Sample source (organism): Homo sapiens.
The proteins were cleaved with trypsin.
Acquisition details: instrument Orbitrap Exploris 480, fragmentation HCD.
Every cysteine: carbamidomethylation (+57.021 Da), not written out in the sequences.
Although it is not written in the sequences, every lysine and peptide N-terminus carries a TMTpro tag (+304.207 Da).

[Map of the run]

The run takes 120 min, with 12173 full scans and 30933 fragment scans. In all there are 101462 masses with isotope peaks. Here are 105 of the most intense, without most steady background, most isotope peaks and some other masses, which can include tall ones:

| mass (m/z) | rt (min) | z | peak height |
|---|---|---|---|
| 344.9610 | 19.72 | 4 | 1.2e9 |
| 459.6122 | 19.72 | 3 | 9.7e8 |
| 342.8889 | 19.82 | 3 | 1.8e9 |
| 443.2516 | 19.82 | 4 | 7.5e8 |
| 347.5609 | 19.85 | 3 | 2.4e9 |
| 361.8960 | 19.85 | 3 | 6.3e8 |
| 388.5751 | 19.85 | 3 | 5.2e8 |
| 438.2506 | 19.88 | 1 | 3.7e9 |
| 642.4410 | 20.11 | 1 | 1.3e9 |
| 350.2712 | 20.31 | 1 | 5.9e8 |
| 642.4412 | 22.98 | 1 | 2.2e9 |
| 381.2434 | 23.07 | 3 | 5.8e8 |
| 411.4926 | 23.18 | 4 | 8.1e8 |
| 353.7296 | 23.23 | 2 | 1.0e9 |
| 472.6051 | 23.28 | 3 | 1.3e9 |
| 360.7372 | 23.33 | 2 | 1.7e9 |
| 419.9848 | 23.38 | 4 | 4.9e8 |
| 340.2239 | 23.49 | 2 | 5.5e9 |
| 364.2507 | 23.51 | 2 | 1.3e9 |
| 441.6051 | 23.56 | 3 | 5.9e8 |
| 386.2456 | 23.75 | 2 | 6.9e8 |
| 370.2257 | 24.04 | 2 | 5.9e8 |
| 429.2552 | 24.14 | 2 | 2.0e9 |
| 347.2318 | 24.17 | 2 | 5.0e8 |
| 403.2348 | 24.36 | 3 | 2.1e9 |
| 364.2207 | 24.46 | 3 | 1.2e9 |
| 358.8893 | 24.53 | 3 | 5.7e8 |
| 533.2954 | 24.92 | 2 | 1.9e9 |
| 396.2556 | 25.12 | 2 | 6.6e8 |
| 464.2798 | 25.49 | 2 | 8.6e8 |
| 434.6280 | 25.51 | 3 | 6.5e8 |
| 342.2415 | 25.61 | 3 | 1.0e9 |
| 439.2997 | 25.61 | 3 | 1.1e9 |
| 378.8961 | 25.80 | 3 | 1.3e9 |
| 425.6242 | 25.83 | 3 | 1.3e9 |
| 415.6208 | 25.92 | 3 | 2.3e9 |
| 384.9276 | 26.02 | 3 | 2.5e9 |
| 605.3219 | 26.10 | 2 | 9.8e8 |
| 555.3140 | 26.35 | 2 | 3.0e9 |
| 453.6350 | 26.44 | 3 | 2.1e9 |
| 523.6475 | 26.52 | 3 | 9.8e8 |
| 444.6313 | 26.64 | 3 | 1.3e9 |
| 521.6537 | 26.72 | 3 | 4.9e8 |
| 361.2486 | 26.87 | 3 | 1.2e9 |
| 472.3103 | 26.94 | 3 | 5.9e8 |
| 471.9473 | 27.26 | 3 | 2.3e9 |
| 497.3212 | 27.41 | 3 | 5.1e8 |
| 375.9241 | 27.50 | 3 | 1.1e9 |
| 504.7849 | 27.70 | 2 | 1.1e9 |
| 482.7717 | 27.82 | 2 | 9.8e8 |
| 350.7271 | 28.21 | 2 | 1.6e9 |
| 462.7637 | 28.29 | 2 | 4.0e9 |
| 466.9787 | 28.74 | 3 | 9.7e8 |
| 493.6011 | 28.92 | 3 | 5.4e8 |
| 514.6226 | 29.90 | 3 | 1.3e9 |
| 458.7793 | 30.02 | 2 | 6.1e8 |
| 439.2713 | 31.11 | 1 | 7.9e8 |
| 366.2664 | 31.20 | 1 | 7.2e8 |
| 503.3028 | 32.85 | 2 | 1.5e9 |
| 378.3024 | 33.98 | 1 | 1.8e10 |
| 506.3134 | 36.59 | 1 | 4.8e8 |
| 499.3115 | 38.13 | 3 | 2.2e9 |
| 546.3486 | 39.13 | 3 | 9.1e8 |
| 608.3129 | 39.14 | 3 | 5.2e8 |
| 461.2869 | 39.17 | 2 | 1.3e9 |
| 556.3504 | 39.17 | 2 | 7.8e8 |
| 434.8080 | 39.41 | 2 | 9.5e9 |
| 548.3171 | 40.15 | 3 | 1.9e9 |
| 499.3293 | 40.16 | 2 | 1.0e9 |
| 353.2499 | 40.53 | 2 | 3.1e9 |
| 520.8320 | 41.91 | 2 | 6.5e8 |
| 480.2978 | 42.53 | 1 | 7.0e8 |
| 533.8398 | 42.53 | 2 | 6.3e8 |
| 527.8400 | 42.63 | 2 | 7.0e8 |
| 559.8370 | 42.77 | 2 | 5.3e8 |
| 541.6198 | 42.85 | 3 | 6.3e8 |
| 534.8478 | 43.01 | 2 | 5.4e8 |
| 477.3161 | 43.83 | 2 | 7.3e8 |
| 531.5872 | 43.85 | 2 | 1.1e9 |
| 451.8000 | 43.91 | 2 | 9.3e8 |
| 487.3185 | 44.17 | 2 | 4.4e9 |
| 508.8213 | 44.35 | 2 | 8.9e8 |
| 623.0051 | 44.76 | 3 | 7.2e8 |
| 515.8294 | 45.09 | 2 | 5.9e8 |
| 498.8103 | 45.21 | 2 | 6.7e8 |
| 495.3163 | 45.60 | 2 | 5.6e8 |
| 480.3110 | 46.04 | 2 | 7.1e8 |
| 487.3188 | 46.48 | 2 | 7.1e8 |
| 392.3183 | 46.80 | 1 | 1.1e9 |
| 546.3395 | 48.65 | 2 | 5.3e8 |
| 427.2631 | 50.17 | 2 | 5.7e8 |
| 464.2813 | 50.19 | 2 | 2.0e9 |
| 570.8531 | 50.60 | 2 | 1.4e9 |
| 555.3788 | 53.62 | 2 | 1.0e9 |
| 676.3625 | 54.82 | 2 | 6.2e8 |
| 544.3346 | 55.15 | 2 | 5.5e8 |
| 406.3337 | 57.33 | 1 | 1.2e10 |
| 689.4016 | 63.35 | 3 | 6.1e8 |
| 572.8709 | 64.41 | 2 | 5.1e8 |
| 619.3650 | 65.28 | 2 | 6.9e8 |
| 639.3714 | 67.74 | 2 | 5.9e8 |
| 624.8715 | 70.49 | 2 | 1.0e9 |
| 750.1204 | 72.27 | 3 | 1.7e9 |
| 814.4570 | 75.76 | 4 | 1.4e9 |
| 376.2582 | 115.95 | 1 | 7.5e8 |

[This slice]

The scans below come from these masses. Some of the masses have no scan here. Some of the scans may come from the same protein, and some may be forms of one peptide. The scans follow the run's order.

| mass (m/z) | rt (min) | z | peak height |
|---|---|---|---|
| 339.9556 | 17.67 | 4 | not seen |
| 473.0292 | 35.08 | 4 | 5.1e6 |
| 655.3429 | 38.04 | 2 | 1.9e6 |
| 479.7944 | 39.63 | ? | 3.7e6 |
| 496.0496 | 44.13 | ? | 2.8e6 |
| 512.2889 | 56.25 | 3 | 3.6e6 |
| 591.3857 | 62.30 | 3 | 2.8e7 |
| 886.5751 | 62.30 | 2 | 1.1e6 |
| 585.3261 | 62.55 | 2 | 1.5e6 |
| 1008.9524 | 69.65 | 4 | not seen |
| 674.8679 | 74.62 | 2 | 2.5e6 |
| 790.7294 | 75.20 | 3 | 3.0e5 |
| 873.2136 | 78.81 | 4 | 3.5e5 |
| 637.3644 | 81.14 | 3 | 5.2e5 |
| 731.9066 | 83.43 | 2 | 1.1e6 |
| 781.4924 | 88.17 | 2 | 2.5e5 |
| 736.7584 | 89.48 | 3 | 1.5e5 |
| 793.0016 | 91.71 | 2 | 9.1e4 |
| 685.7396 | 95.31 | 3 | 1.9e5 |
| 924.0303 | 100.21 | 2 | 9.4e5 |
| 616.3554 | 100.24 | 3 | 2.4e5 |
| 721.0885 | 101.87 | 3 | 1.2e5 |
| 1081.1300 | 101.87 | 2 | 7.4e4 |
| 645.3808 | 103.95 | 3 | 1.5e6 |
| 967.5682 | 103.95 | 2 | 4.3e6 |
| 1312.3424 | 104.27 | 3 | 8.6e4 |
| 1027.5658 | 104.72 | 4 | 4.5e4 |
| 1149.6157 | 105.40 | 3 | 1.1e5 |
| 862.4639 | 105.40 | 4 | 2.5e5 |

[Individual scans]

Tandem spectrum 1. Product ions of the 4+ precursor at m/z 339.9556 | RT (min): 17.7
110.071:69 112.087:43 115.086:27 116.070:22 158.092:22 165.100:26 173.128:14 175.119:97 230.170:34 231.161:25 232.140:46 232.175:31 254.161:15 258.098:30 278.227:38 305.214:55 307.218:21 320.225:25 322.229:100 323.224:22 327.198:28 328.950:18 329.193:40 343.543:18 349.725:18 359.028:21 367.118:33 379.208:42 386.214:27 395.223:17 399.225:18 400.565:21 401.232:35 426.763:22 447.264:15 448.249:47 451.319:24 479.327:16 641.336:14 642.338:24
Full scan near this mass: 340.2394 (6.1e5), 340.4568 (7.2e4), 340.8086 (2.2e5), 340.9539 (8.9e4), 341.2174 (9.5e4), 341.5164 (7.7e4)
Peak labels: y1 +R (175.119), y2 +G (232.140), y3 +P (329.193), y3++ (165.100), y4 +G (386.214), y7 +PGT (641.336), y8++ +R (399.225), b1++ +R (231.161), y1-NH3 (158.092), Imm-R-NH3 (112.087), tag ion (305.214), y7 13C (642.338)
Plausible peptides:
  RPRPGTGPGR with an M+2 precursor, 99%

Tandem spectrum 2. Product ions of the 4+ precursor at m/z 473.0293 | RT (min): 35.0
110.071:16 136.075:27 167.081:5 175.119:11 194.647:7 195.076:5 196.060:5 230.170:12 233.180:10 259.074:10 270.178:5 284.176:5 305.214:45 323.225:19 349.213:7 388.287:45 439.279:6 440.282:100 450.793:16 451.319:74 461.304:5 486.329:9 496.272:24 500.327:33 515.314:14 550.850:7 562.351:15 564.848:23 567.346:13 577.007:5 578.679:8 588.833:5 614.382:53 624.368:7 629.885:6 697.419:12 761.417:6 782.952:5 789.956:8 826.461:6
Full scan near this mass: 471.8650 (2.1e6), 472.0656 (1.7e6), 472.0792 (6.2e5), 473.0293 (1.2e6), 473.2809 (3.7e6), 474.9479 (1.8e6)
Peak labels: y1 +K (451.319), y2 +Y (614.382), y3 +M(+15.99) (761.417), b2 +VY (567.346), b3++ +K (500.327), b4++ +E (564.848), y3-CH4SO (697.419), y4-CH4SO (826.461), Imm-Y (136.075), tag ion (305.214)
Plausible peptides:
  VYKEM(+15.99)YK, 99%

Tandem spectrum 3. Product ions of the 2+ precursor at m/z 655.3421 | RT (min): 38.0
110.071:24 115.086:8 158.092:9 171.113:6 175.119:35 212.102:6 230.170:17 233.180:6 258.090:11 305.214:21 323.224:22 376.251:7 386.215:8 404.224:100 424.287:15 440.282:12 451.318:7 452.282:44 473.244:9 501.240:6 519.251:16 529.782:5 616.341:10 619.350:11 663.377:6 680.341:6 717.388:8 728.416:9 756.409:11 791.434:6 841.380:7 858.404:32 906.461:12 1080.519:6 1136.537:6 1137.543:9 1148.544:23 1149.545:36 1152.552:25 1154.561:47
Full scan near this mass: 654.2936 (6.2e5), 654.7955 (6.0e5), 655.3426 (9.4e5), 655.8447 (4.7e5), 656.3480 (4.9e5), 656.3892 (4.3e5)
Peak labels: y1 +R (175.119), y3 +QT (404.224), y4 +N(+0.98) (519.251), y7 +PNQ (858.404), b1 +F (452.282), b3 +PN (663.377), b4 +Q (791.434), b5 +N(+0.98) (906.461), y1-NH3 (158.092), y3-H2O (386.215), y4-H2O (501.240), y7-NH3 (841.380), a1 (424.287), int PN (212.102), tag ion (305.214)
Plausible peptides:
  FPNQN(+0.98)QTR, 99%

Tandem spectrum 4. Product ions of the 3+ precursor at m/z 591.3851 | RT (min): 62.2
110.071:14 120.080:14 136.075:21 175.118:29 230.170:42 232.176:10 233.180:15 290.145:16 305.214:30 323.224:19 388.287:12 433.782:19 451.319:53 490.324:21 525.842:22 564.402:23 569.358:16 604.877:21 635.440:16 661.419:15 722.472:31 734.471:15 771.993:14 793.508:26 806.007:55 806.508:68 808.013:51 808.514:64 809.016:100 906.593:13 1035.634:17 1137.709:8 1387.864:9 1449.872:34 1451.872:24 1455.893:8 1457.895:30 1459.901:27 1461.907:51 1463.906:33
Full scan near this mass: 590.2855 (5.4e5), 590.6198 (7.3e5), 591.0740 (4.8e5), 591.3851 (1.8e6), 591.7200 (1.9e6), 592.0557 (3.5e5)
Peak labels: y1 +K (451.319), y2 +L (564.402), y3 +A (635.440), y4 +S (722.472), y5 +A (793.508), y6 +L (906.593), y7 +E (1035.634), b2++ +KE (433.782), b3++ +L (490.324), b4++ +A (525.842), b5 +S (1137.709), b5++ (569.358), b6++ +A (604.877), b7++ +L (661.419), tag ion (305.214)
Plausible peptides:
  KELASALK, 99%

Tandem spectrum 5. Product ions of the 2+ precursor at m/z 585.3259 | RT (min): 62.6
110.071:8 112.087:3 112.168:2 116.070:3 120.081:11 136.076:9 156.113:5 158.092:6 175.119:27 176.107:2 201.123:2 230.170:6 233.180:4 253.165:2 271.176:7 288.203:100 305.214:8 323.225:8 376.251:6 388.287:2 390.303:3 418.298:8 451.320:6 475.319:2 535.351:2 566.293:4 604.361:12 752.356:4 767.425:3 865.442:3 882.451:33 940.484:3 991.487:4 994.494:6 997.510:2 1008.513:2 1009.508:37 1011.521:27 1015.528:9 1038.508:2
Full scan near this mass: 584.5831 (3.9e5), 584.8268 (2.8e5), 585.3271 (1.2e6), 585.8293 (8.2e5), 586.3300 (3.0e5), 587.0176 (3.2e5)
Peak labels: y1 +R (175.119), y2 +L (288.203), y4 +YD (566.293), y6 +GE (752.356), b1 +L (418.298), b2 +G (475.319), b3 +E (604.361), b4 +Y (767.425), b5 +D (882.451), y1-NH3 (158.092), y2-NH3 (271.176), a1 (390.303), Imm-R-NH3 (112.087), Imm-Y (136.076), tag ion (305.214)
Plausible peptides:
  LGEYDLR, 98%

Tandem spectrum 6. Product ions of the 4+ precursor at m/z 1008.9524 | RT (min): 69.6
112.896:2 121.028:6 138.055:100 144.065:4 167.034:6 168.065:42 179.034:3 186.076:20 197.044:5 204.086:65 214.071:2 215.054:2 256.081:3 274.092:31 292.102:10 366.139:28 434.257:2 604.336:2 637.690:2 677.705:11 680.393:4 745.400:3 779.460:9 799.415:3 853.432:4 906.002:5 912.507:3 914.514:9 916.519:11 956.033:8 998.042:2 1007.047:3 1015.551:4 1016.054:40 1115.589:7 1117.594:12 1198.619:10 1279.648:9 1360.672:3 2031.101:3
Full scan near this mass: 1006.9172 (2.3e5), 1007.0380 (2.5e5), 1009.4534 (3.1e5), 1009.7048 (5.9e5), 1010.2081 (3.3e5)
Peak labels: y5 (912.507), b1 +E (434.257), b3 +VF (680.393), b4 +V (779.460), b5 +H (916.519), b9-NH3 (1360.672), ox HexNAc fragment (138.055), ox HexNAc fragment (144.065), ox HexNAc-2H2O (168.065), ox HexNAc-H2O (186.076), ox HexNAc (204.086), ox NeuAc-H2O (274.092), ox NeuAc (292.102), ox HexHexNAc (366.139), Y1+++ (677.705), Y2+++ (745.400), Y3+++ (799.415), Y4+++ (853.432), Y0++ (914.514), Y1++ (1016.054), Y2++ (1117.594), Y3++ (1198.619), Y4++ (1279.648), Y1 (2031.101)
Plausible peptides:
  EVFVHPN(+2204.77)YSK, 90%

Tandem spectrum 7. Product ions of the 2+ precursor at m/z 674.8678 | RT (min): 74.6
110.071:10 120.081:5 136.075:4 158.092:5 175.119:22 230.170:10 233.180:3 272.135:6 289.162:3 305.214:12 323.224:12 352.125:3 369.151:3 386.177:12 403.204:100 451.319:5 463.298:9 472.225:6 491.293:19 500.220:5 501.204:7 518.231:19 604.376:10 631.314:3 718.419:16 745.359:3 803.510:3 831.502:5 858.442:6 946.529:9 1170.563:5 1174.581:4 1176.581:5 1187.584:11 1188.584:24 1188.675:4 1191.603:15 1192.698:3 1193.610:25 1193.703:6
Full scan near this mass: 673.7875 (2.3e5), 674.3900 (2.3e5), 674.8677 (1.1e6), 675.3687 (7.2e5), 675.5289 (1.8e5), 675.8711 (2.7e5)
Peak labels: y1 +R (175.119), y2 +N (289.162), y3 +N (403.204), y4 +D (518.231), y5 +L (631.314), y6 +N (745.359), y7 +I (858.442), b1 +W (491.293), b2 +I (604.376), b3 +N (718.419), b4 +L (831.502), b5 +D (946.529), y1-NH3 (158.092), y2-NH3 (272.135), y3-NH3 (386.177), y4-H2O (500.220), y4-NH3 (501.204), a1 (463.298), a4 (803.510), tag ion (305.214)
Plausible peptides:
  WINLDNNR, 99%

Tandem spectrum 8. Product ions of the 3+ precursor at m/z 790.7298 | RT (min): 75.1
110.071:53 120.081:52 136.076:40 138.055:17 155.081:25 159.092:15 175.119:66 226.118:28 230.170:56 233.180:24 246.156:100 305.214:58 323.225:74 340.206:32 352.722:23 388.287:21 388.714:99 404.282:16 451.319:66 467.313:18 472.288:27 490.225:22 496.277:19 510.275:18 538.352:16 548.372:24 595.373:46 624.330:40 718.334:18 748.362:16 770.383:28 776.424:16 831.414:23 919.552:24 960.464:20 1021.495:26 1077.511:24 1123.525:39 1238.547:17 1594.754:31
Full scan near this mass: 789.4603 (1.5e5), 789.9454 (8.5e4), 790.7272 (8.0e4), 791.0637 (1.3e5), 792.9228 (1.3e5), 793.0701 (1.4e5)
Peak labels: y1 +R (175.119), y2 +A (246.156), y4 +Q(+0.98)D (490.225), y6 +ID (718.334), y7 +L (831.414), y8 +E (960.464), y9 +Y (1123.525), y10 +D (1238.547), y14 (1594.754), b4 (776.424), b4++ (388.714), b7++ +GSV (510.275), b9++ +ID (624.330), b11++ +YE (770.383), Imm-Y (136.076), tag ion (305.214)
Plausible peptides:
  RAEDGSVIDYELIDQ(+0.98)DAR, 98%

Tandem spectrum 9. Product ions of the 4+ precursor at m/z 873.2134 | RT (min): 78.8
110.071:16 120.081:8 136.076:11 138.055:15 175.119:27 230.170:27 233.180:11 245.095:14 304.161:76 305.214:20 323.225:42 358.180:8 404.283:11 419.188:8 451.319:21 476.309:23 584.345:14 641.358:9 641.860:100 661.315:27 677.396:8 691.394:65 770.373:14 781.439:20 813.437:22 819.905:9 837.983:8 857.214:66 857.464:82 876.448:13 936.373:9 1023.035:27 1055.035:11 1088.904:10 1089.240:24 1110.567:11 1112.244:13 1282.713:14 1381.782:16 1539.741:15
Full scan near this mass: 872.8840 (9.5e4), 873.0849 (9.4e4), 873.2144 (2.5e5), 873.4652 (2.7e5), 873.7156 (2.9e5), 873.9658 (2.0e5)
Peak labels: y1 +R (175.119), y2 +E (304.161), y3 +D (419.188), y5 +LE (661.315), y7 +CD (936.373), y10 +GNK (1539.741), y10++ (770.373), y11++ +V (819.905), y12++ +L (876.448), y15++ +PM(+15.99)I (1055.035), b1 +V (404.283), b3++ +KD (476.309), b5++ +TD (584.345), b6 +D (1282.713), b6++ (641.860), b7 +V (1381.782), b7++ (691.394), b9++ +PM(+15.99) (813.437), y15-CH4SO++ (1023.035), precursor-CH4SO++++ (857.214), int PM(+15.99) (245.095), int PM(+15.99)I (358.180), tag ion (305.214), precursor-CH4SO++++ 13C (857.464)
Plausible peptides:
  VKDTDDVPM(+15.99)ILVGNKCDLEDER, 99%

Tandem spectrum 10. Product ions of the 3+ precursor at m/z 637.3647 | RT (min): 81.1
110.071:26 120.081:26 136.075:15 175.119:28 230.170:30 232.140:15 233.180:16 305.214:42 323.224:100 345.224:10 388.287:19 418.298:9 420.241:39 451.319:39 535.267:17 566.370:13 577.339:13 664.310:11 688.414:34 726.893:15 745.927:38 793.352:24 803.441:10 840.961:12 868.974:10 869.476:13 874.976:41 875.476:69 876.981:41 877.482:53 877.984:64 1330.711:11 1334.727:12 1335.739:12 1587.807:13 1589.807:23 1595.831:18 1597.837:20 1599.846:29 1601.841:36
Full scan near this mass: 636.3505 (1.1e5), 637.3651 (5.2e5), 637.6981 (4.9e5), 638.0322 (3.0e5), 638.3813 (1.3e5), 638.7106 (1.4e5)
Peak labels: y1 +R (175.119), y2 +G (232.140), y3 +L (345.224), y9++ (688.414), y10++ +D (745.927), b1 +N(+0.98) (420.241), b2 +D (535.267), b3 +E (664.310), b4 +E (793.352), b7++ +LNK (726.893), tag ion (305.214)
Plausible peptides:
  N(+0.98)DEELNKLLGR, 99%

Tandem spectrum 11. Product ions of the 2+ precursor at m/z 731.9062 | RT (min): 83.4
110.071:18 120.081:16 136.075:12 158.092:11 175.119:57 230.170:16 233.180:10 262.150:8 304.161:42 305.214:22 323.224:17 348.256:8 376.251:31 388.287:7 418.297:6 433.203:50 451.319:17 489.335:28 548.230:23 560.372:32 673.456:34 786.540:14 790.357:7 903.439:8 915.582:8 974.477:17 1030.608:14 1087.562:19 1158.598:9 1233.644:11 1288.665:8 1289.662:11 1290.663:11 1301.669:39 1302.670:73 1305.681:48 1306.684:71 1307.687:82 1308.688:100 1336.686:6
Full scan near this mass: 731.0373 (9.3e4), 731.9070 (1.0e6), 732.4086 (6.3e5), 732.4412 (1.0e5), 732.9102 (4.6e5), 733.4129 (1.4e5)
Peak labels: y1 +R (175.119), y2 +E (304.161), y3 +E (433.203), y4 +D (548.230), y6 +LE (790.357), y7 +L (903.439), y8 +A (974.477), y9 +L (1087.562), b1 +A (376.251), b2 +L (489.335), b3 +A (560.372), b4 +L (673.456), b5 +L (786.540), b6 +E (915.582), b7 +D (1030.608), y1-NH3 (158.092), a1 (348.256), tag ion (305.214)
Plausible peptides:
  ALALLEDEER, 99%

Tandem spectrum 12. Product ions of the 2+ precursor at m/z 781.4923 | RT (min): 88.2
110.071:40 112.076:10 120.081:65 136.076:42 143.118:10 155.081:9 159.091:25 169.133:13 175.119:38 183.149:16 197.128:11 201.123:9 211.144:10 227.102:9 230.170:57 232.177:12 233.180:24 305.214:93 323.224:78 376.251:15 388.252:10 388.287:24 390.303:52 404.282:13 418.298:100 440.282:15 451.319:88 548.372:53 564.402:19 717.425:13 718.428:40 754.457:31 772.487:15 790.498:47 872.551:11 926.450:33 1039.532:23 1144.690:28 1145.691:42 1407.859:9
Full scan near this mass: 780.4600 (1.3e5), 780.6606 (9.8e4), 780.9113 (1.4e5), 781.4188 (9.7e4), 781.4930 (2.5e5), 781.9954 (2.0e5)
Peak labels: y1 +K (451.319), y2 +L (564.402), y4 +PE (790.498), y8 (1144.690), b1 +I (418.298), b5 (772.487), a1 (390.303), tag ion (305.214)
Plausible peptides:
  IPSGLPELK, 95%

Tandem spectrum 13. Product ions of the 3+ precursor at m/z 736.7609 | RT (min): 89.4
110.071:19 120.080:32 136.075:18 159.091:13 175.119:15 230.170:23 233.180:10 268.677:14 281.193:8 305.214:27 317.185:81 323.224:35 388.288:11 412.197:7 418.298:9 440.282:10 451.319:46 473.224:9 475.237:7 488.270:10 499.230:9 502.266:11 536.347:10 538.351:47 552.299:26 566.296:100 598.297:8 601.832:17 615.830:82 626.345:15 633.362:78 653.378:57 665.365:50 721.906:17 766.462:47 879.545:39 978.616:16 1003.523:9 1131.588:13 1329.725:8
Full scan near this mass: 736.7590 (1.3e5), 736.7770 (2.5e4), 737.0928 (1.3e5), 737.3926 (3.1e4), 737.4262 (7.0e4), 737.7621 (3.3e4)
Peak labels: y1 +K (451.319), y2 +S (538.351), y3 +D (653.378), y4 +L (766.462), y5 +L (879.545), y6 +V (978.616), b3 +RGD (633.362), b3++ (317.185), b6 +SPW (1003.523), b6++ (502.266), b7 +Q (1131.588), b7++ (566.296), b8++ +V (615.830), b9 +V (1329.725), b9++ (665.365), b10++ +L (721.906), int PWQ (412.197), int SPWQ (499.230), Imm-W (159.091), tag ion (305.214)
Plausible peptides:
  RGDSPWQVVLLDSK, 99%

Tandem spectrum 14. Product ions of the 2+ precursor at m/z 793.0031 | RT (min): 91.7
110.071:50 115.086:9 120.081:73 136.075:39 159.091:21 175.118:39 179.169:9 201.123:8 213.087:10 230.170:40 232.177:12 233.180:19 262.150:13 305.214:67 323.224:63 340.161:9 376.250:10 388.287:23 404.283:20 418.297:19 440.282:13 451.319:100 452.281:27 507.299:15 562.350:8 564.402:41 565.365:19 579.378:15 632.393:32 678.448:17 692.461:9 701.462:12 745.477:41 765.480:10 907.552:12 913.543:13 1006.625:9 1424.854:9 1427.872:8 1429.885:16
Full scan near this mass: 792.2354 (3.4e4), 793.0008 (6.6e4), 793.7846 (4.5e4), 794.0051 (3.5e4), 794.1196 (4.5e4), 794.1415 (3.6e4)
Peak labels: y1 +K (451.319), y2 +Q (579.378), y3 +L (692.461), y5 +SQ (907.552), b1 +F (452.281), b2 +L (565.365), b3 +L (678.448), b4 +S (765.480), b6 +QL (1006.625), y2-NH3 (562.350), Imm-F (120.081), tag ion (305.214)
Plausible peptides:
  FLLSQLQK, 99%

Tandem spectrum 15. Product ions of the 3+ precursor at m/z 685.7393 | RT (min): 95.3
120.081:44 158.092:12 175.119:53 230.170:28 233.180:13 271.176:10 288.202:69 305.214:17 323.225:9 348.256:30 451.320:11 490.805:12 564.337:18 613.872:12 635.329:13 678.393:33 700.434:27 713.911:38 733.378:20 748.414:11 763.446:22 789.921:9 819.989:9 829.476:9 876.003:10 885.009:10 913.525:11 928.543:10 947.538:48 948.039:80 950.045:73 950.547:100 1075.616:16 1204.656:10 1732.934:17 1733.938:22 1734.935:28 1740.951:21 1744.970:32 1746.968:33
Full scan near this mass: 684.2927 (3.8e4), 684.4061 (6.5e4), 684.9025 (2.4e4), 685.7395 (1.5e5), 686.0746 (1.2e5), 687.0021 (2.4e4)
Peak labels: y1 +R (175.119), y2 +L (288.202), y6 (700.434), y7 +E (829.476), y8 +V (928.543), y9 +F (1075.616), y10 +E (1204.656), b4++ (490.805), b5++ +F (564.337), b6++ +V (613.872), b7++ +E (678.393), b8++ +A (713.911), b9++ +V (763.446), b10++ +L (819.989), y1-NH3 (158.092), y2-NH3 (271.176), b11-NH3++ (876.003), Imm-F (120.081), tag ion (305.214)
Plausible peptides:
  GGKEFVEAVLELR, 99%

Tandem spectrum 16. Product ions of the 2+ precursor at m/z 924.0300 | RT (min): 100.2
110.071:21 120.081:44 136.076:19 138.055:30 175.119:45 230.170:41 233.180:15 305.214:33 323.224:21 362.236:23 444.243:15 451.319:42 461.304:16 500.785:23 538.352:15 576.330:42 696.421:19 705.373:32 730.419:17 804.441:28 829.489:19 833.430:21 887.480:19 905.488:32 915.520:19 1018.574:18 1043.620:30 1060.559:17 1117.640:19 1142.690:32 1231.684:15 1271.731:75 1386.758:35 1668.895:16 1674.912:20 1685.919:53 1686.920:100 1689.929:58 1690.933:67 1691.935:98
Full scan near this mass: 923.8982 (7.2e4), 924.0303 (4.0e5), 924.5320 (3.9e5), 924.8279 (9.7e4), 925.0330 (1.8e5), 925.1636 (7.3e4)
Peak labels: y1 +R (175.119), y6 (730.419), y7 +V (829.489), y9 +TI (1043.620), y10 +V (1142.690), y11 +E (1271.731), y12 +D (1386.758), b1 +G (362.236), b2 +V (461.304), b3 +D (576.330), b4 +E (705.373), b5 +V (804.441), b6 +T (905.488), b7 +I (1018.574), b8 +V (1117.640), b9 +N (1231.684), b6-H2O (887.480), precursor-NH3++ (915.520), tag ion (305.214)
Plausible peptides:
  GVDEVTIVNILTNR, 99%

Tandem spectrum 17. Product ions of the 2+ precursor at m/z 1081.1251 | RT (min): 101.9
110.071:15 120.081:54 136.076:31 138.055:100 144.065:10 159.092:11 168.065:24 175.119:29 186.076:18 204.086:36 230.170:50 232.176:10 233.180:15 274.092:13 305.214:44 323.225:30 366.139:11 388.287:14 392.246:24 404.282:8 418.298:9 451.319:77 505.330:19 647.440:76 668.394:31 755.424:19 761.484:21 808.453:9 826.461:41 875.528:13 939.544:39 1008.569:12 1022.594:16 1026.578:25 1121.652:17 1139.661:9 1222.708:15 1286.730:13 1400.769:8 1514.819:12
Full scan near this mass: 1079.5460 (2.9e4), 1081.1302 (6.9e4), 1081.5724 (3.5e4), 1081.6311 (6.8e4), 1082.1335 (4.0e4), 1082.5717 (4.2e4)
Peak labels: y1 +K (451.319), y3 +PV (647.440), y4 +N (761.484), y5 +N (875.528), y6 +F (1022.594), y8 +SL (1222.708), b1 +S (392.246), b2 +L (505.330), b3 +Y (668.394), b4 +S (755.424), b5 +A (826.461), b6 +I (939.544), b7 +S (1026.578), b8 +L (1139.661), b9 +F (1286.730), b10 +N (1400.769), b11 +N (1514.819), b5-H2O (808.453), b7-H2O (1008.569), b8-H2O (1121.652), Imm-F (120.081), Imm-Y (136.076), tag ion (305.214)
Plausible peptides:
  SLYSAISLFNNPVK, 99%

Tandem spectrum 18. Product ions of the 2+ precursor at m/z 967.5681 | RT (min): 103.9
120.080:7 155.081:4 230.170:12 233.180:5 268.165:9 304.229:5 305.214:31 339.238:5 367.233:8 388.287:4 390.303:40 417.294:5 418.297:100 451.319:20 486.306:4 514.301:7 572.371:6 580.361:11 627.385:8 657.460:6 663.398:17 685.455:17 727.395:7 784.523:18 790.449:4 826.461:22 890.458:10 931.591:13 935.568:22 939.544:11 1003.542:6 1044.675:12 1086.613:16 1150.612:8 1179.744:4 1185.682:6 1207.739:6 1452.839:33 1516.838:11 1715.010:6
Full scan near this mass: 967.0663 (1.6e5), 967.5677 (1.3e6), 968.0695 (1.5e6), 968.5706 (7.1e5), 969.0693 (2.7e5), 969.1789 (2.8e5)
Peak labels: y1 +K (451.319), y2 +E (580.361), y3 +M(+15.99) (727.395), y4 +Y (890.458), y5 +L (1003.542), y6 +F (1150.612), y10 (1516.838), b1 +L (418.297), b3 +PG (572.371), b4 +L (685.455), b5 +V (784.523), b6 +F (931.591), b7 +L (1044.675), b8 +Y (1207.739), y3-CH4SO (663.398), y4-CH4SO (826.461), y5-CH4SO (939.544), y6-CH4SO (1086.613), y7-CH4SO (1185.682), y10-CH4SO (1452.839), a1 (390.303), a4 (657.460), a8 (1179.744), precursor-CH4SO++ (935.568), int PG (155.081), int PGL (268.165), int PGLV (367.233), int PGLVF (514.301), int PGLVFL (627.385), Imm-F (120.080), tag ion (305.214)
Plausible peptides:
  LPGLVFLYM(+15.99)EK, 99%

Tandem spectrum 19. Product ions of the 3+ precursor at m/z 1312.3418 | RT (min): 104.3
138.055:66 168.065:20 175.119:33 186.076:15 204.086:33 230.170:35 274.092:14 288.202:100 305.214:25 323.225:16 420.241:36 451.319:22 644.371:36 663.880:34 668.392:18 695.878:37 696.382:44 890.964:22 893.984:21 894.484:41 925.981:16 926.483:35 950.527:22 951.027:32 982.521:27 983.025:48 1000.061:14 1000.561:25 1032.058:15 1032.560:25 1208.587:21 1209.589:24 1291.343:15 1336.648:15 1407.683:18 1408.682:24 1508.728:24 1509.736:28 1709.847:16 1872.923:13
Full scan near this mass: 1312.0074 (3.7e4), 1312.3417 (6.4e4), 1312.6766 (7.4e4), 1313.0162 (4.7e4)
Peak labels: y1 +R (175.119), y2 +L (288.202), y5 +LQD (644.371), y10 (1208.587), y11 +Q (1336.648), y12 +A (1407.683), y13 +T (1508.728), b1 +D (420.241), b3 +LY (696.382), b6++ +M(+15.99)KN(+0.98) (695.878), b11++ (925.981), b12++ +L (982.521), b13++ +V (1032.058), a3 (668.392), tag ion (305.214), b11++ 13C (926.483), b12++ 13C (983.025), b13++ 13C (1032.560), y10 13C (1209.589), y12 13C (1408.682), y13 13C (1509.736)
Plausible peptides:
  DLYM(+15.99)KN(+0.98)GQGFALVYSITAQSTFNDLQDLR with an M+1 precursor, 90%

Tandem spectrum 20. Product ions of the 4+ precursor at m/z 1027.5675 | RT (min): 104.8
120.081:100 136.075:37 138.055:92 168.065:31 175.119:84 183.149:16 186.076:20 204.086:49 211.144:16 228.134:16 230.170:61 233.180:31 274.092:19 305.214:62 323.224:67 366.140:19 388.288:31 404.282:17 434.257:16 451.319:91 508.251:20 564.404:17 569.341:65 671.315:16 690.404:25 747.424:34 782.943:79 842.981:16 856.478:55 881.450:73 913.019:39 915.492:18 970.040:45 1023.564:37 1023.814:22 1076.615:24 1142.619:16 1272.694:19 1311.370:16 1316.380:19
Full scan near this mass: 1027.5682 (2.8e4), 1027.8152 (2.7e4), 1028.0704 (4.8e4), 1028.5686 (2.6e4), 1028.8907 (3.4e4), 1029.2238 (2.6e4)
Peak labels: y1 +R (175.119), y4 +FAD (508.251), y5 +Y (671.315), y7 +PL (881.450), b1 +E (434.257), b5++ (569.341), b7++ +LE (690.404), b8++ +N (747.424), b9++ +A (782.943), b10++ +F (856.478), b11++ +L (913.019), b12++ +N (970.040), int PL-CO (183.149), int PL (211.144), int LN (228.134), Imm-F (120.081), Imm-Y (136.075), tag ion (305.214)
Plausible peptides:
  EVKGDLENAFLNLVQCIQNKPLYFADR, 90%

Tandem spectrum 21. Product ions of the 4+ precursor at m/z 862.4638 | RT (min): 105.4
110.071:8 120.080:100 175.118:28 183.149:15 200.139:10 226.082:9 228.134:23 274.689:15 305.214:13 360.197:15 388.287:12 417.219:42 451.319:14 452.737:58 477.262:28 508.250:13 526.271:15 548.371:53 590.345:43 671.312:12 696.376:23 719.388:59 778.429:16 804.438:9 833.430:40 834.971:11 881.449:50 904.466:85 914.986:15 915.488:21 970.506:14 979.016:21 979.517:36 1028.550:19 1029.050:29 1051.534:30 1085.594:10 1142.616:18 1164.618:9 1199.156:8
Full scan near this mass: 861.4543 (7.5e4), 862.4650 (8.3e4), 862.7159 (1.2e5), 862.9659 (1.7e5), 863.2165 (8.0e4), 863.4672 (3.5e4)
Compared with scan 20, the neutral mass is about 660.41 Da lighter. Shared peaks include that scan's y1, y4, y5 and y7.
Peak labels: y1 +R (175.118), y4 +FAD (508.250), y5 +Y (671.312), y7 +PL (881.449), y10++ +QNK (778.429), y11++ +I (834.971), y12++ +C (914.986), y13++ +Q (979.016), y14++ +V (1028.550), b2 +GD (477.262), b3 +L (590.345), b4 +E (719.388), b5 +N (833.430), b6 +A (904.466), b7 +F (1051.534), b8 +L (1164.618), y13-NH3++ (970.506), int LN-CO (200.139), int LN (228.134), Imm-F (120.080), tag ion (305.214), y12++ 13C (915.488), y13++ 13C (979.517), y14++ 13C (1029.050)
Plausible peptides:
  GDLENAFLNLVQCIQNKPLYFADR, 99%

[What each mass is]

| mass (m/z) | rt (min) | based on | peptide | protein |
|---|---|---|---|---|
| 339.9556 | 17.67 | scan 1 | RPRPGTGPGR with an M+2 precursor | PRELP |
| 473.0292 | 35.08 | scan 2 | VYKEM(+15.99)YK | ANXA2 (or a close relative) |
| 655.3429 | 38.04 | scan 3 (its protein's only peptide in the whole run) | FPNQN(+0.98)QTR | COX6B1 (rests on one peptide) |
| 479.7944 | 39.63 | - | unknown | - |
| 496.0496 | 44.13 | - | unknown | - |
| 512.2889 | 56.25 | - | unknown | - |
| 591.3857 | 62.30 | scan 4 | KELASALK | ANXA2 (or a close relative) |
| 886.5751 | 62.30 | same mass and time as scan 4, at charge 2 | KELASALK | ANXA2 (or a close relative) |
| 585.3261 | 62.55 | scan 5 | LGEYDLR | PROC |
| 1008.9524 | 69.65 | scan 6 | EVFVHPN(+2204.77)YSK | PROC |
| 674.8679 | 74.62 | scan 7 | WINLDNNR | PRELP |
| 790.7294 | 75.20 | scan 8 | RAEDGSVIDYELIDQ(+0.98)DAR | ANXA2 |
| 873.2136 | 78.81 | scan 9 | VKDTDDVPM(+15.99)ILVGNKCDLEDER | RAP1B (or a close relative) |
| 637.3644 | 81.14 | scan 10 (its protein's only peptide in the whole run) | N(+0.98)DEELNKLLGR | H2AC6 (or a close relative) (rests on one peptide) |
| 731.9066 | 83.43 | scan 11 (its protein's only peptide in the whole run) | ALALLEDEER | ESYT2 (rests on one peptide) |
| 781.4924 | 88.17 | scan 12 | IPSGLPELK | ASPN |
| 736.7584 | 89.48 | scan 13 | RGDSPWQVVLLDSK | PROC |
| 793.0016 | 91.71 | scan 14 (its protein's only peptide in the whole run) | FLLSQLQK | OAS2 (rests on one peptide) |
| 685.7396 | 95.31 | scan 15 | GGKEFVEAVLELR | MACROH2A1 |
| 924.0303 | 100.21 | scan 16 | GVDEVTIVNILTNR | ANXA2 |
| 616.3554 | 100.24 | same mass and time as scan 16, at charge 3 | GVDEVTIVNILTNR | ANXA2 |
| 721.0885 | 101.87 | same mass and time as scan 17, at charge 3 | SLYSAISLFNNPVK | ASPN |
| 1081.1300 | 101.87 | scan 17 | SLYSAISLFNNPVK | ASPN |
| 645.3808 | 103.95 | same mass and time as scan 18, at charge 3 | LPGLVFLYM(+15.99)EK | PRELP |
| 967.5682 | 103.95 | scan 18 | LPGLVFLYM(+15.99)EK | PRELP |
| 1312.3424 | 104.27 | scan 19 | DLYM(+15.99)KN(+0.98)GQGFALVYSITAQSTFNDLQDLR with an M+1 precursor | RAP1B (or a close relative) |
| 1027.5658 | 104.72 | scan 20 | EVKGDLENAFLNLVQCIQNKPLYFADR | ANXA2 |
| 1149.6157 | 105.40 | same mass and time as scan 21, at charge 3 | GDLENAFLNLVQCIQNKPLYFADR | ANXA2 |
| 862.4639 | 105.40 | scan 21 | GDLENAFLNLVQCIQNKPLYFADR | ANXA2 |

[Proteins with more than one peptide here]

- Scans 1, 7 and 18: 3 peptides of Prolargin (PRELP, P51888). These scans cover residues 25-34, 130-137 and 149-159 of its 382 residues.
- Scans 2, 4, 8, 16, 20 and 21: 6 peptides of Annexin A2 (ANXA2, P07355). These scans cover residues 50-63, 81-88, 146-152, 179-196 and 247-273 of its 339 residues. 2 of the peptides could also come from a close relative.
- Scans 5, 6 and 13: 3 peptides of Vitamin K-dependent protein C (PROC, P04070). These scans cover residues 220-233, 265-271 and 284-293 of its 461 residues.
- Scans 9 and 19: 2 peptides of Ras-related protein Rap-1b (RAP1B, P61224). These scans cover residues 69-97 and 103-124 of its 184 residues. Each could also come from a close relative.
- Scans 12 and 17: 2 peptides of Asporin (ASPN, Q9BXN1). These scans cover residues 304-312 and 342-355 of its 380 residues.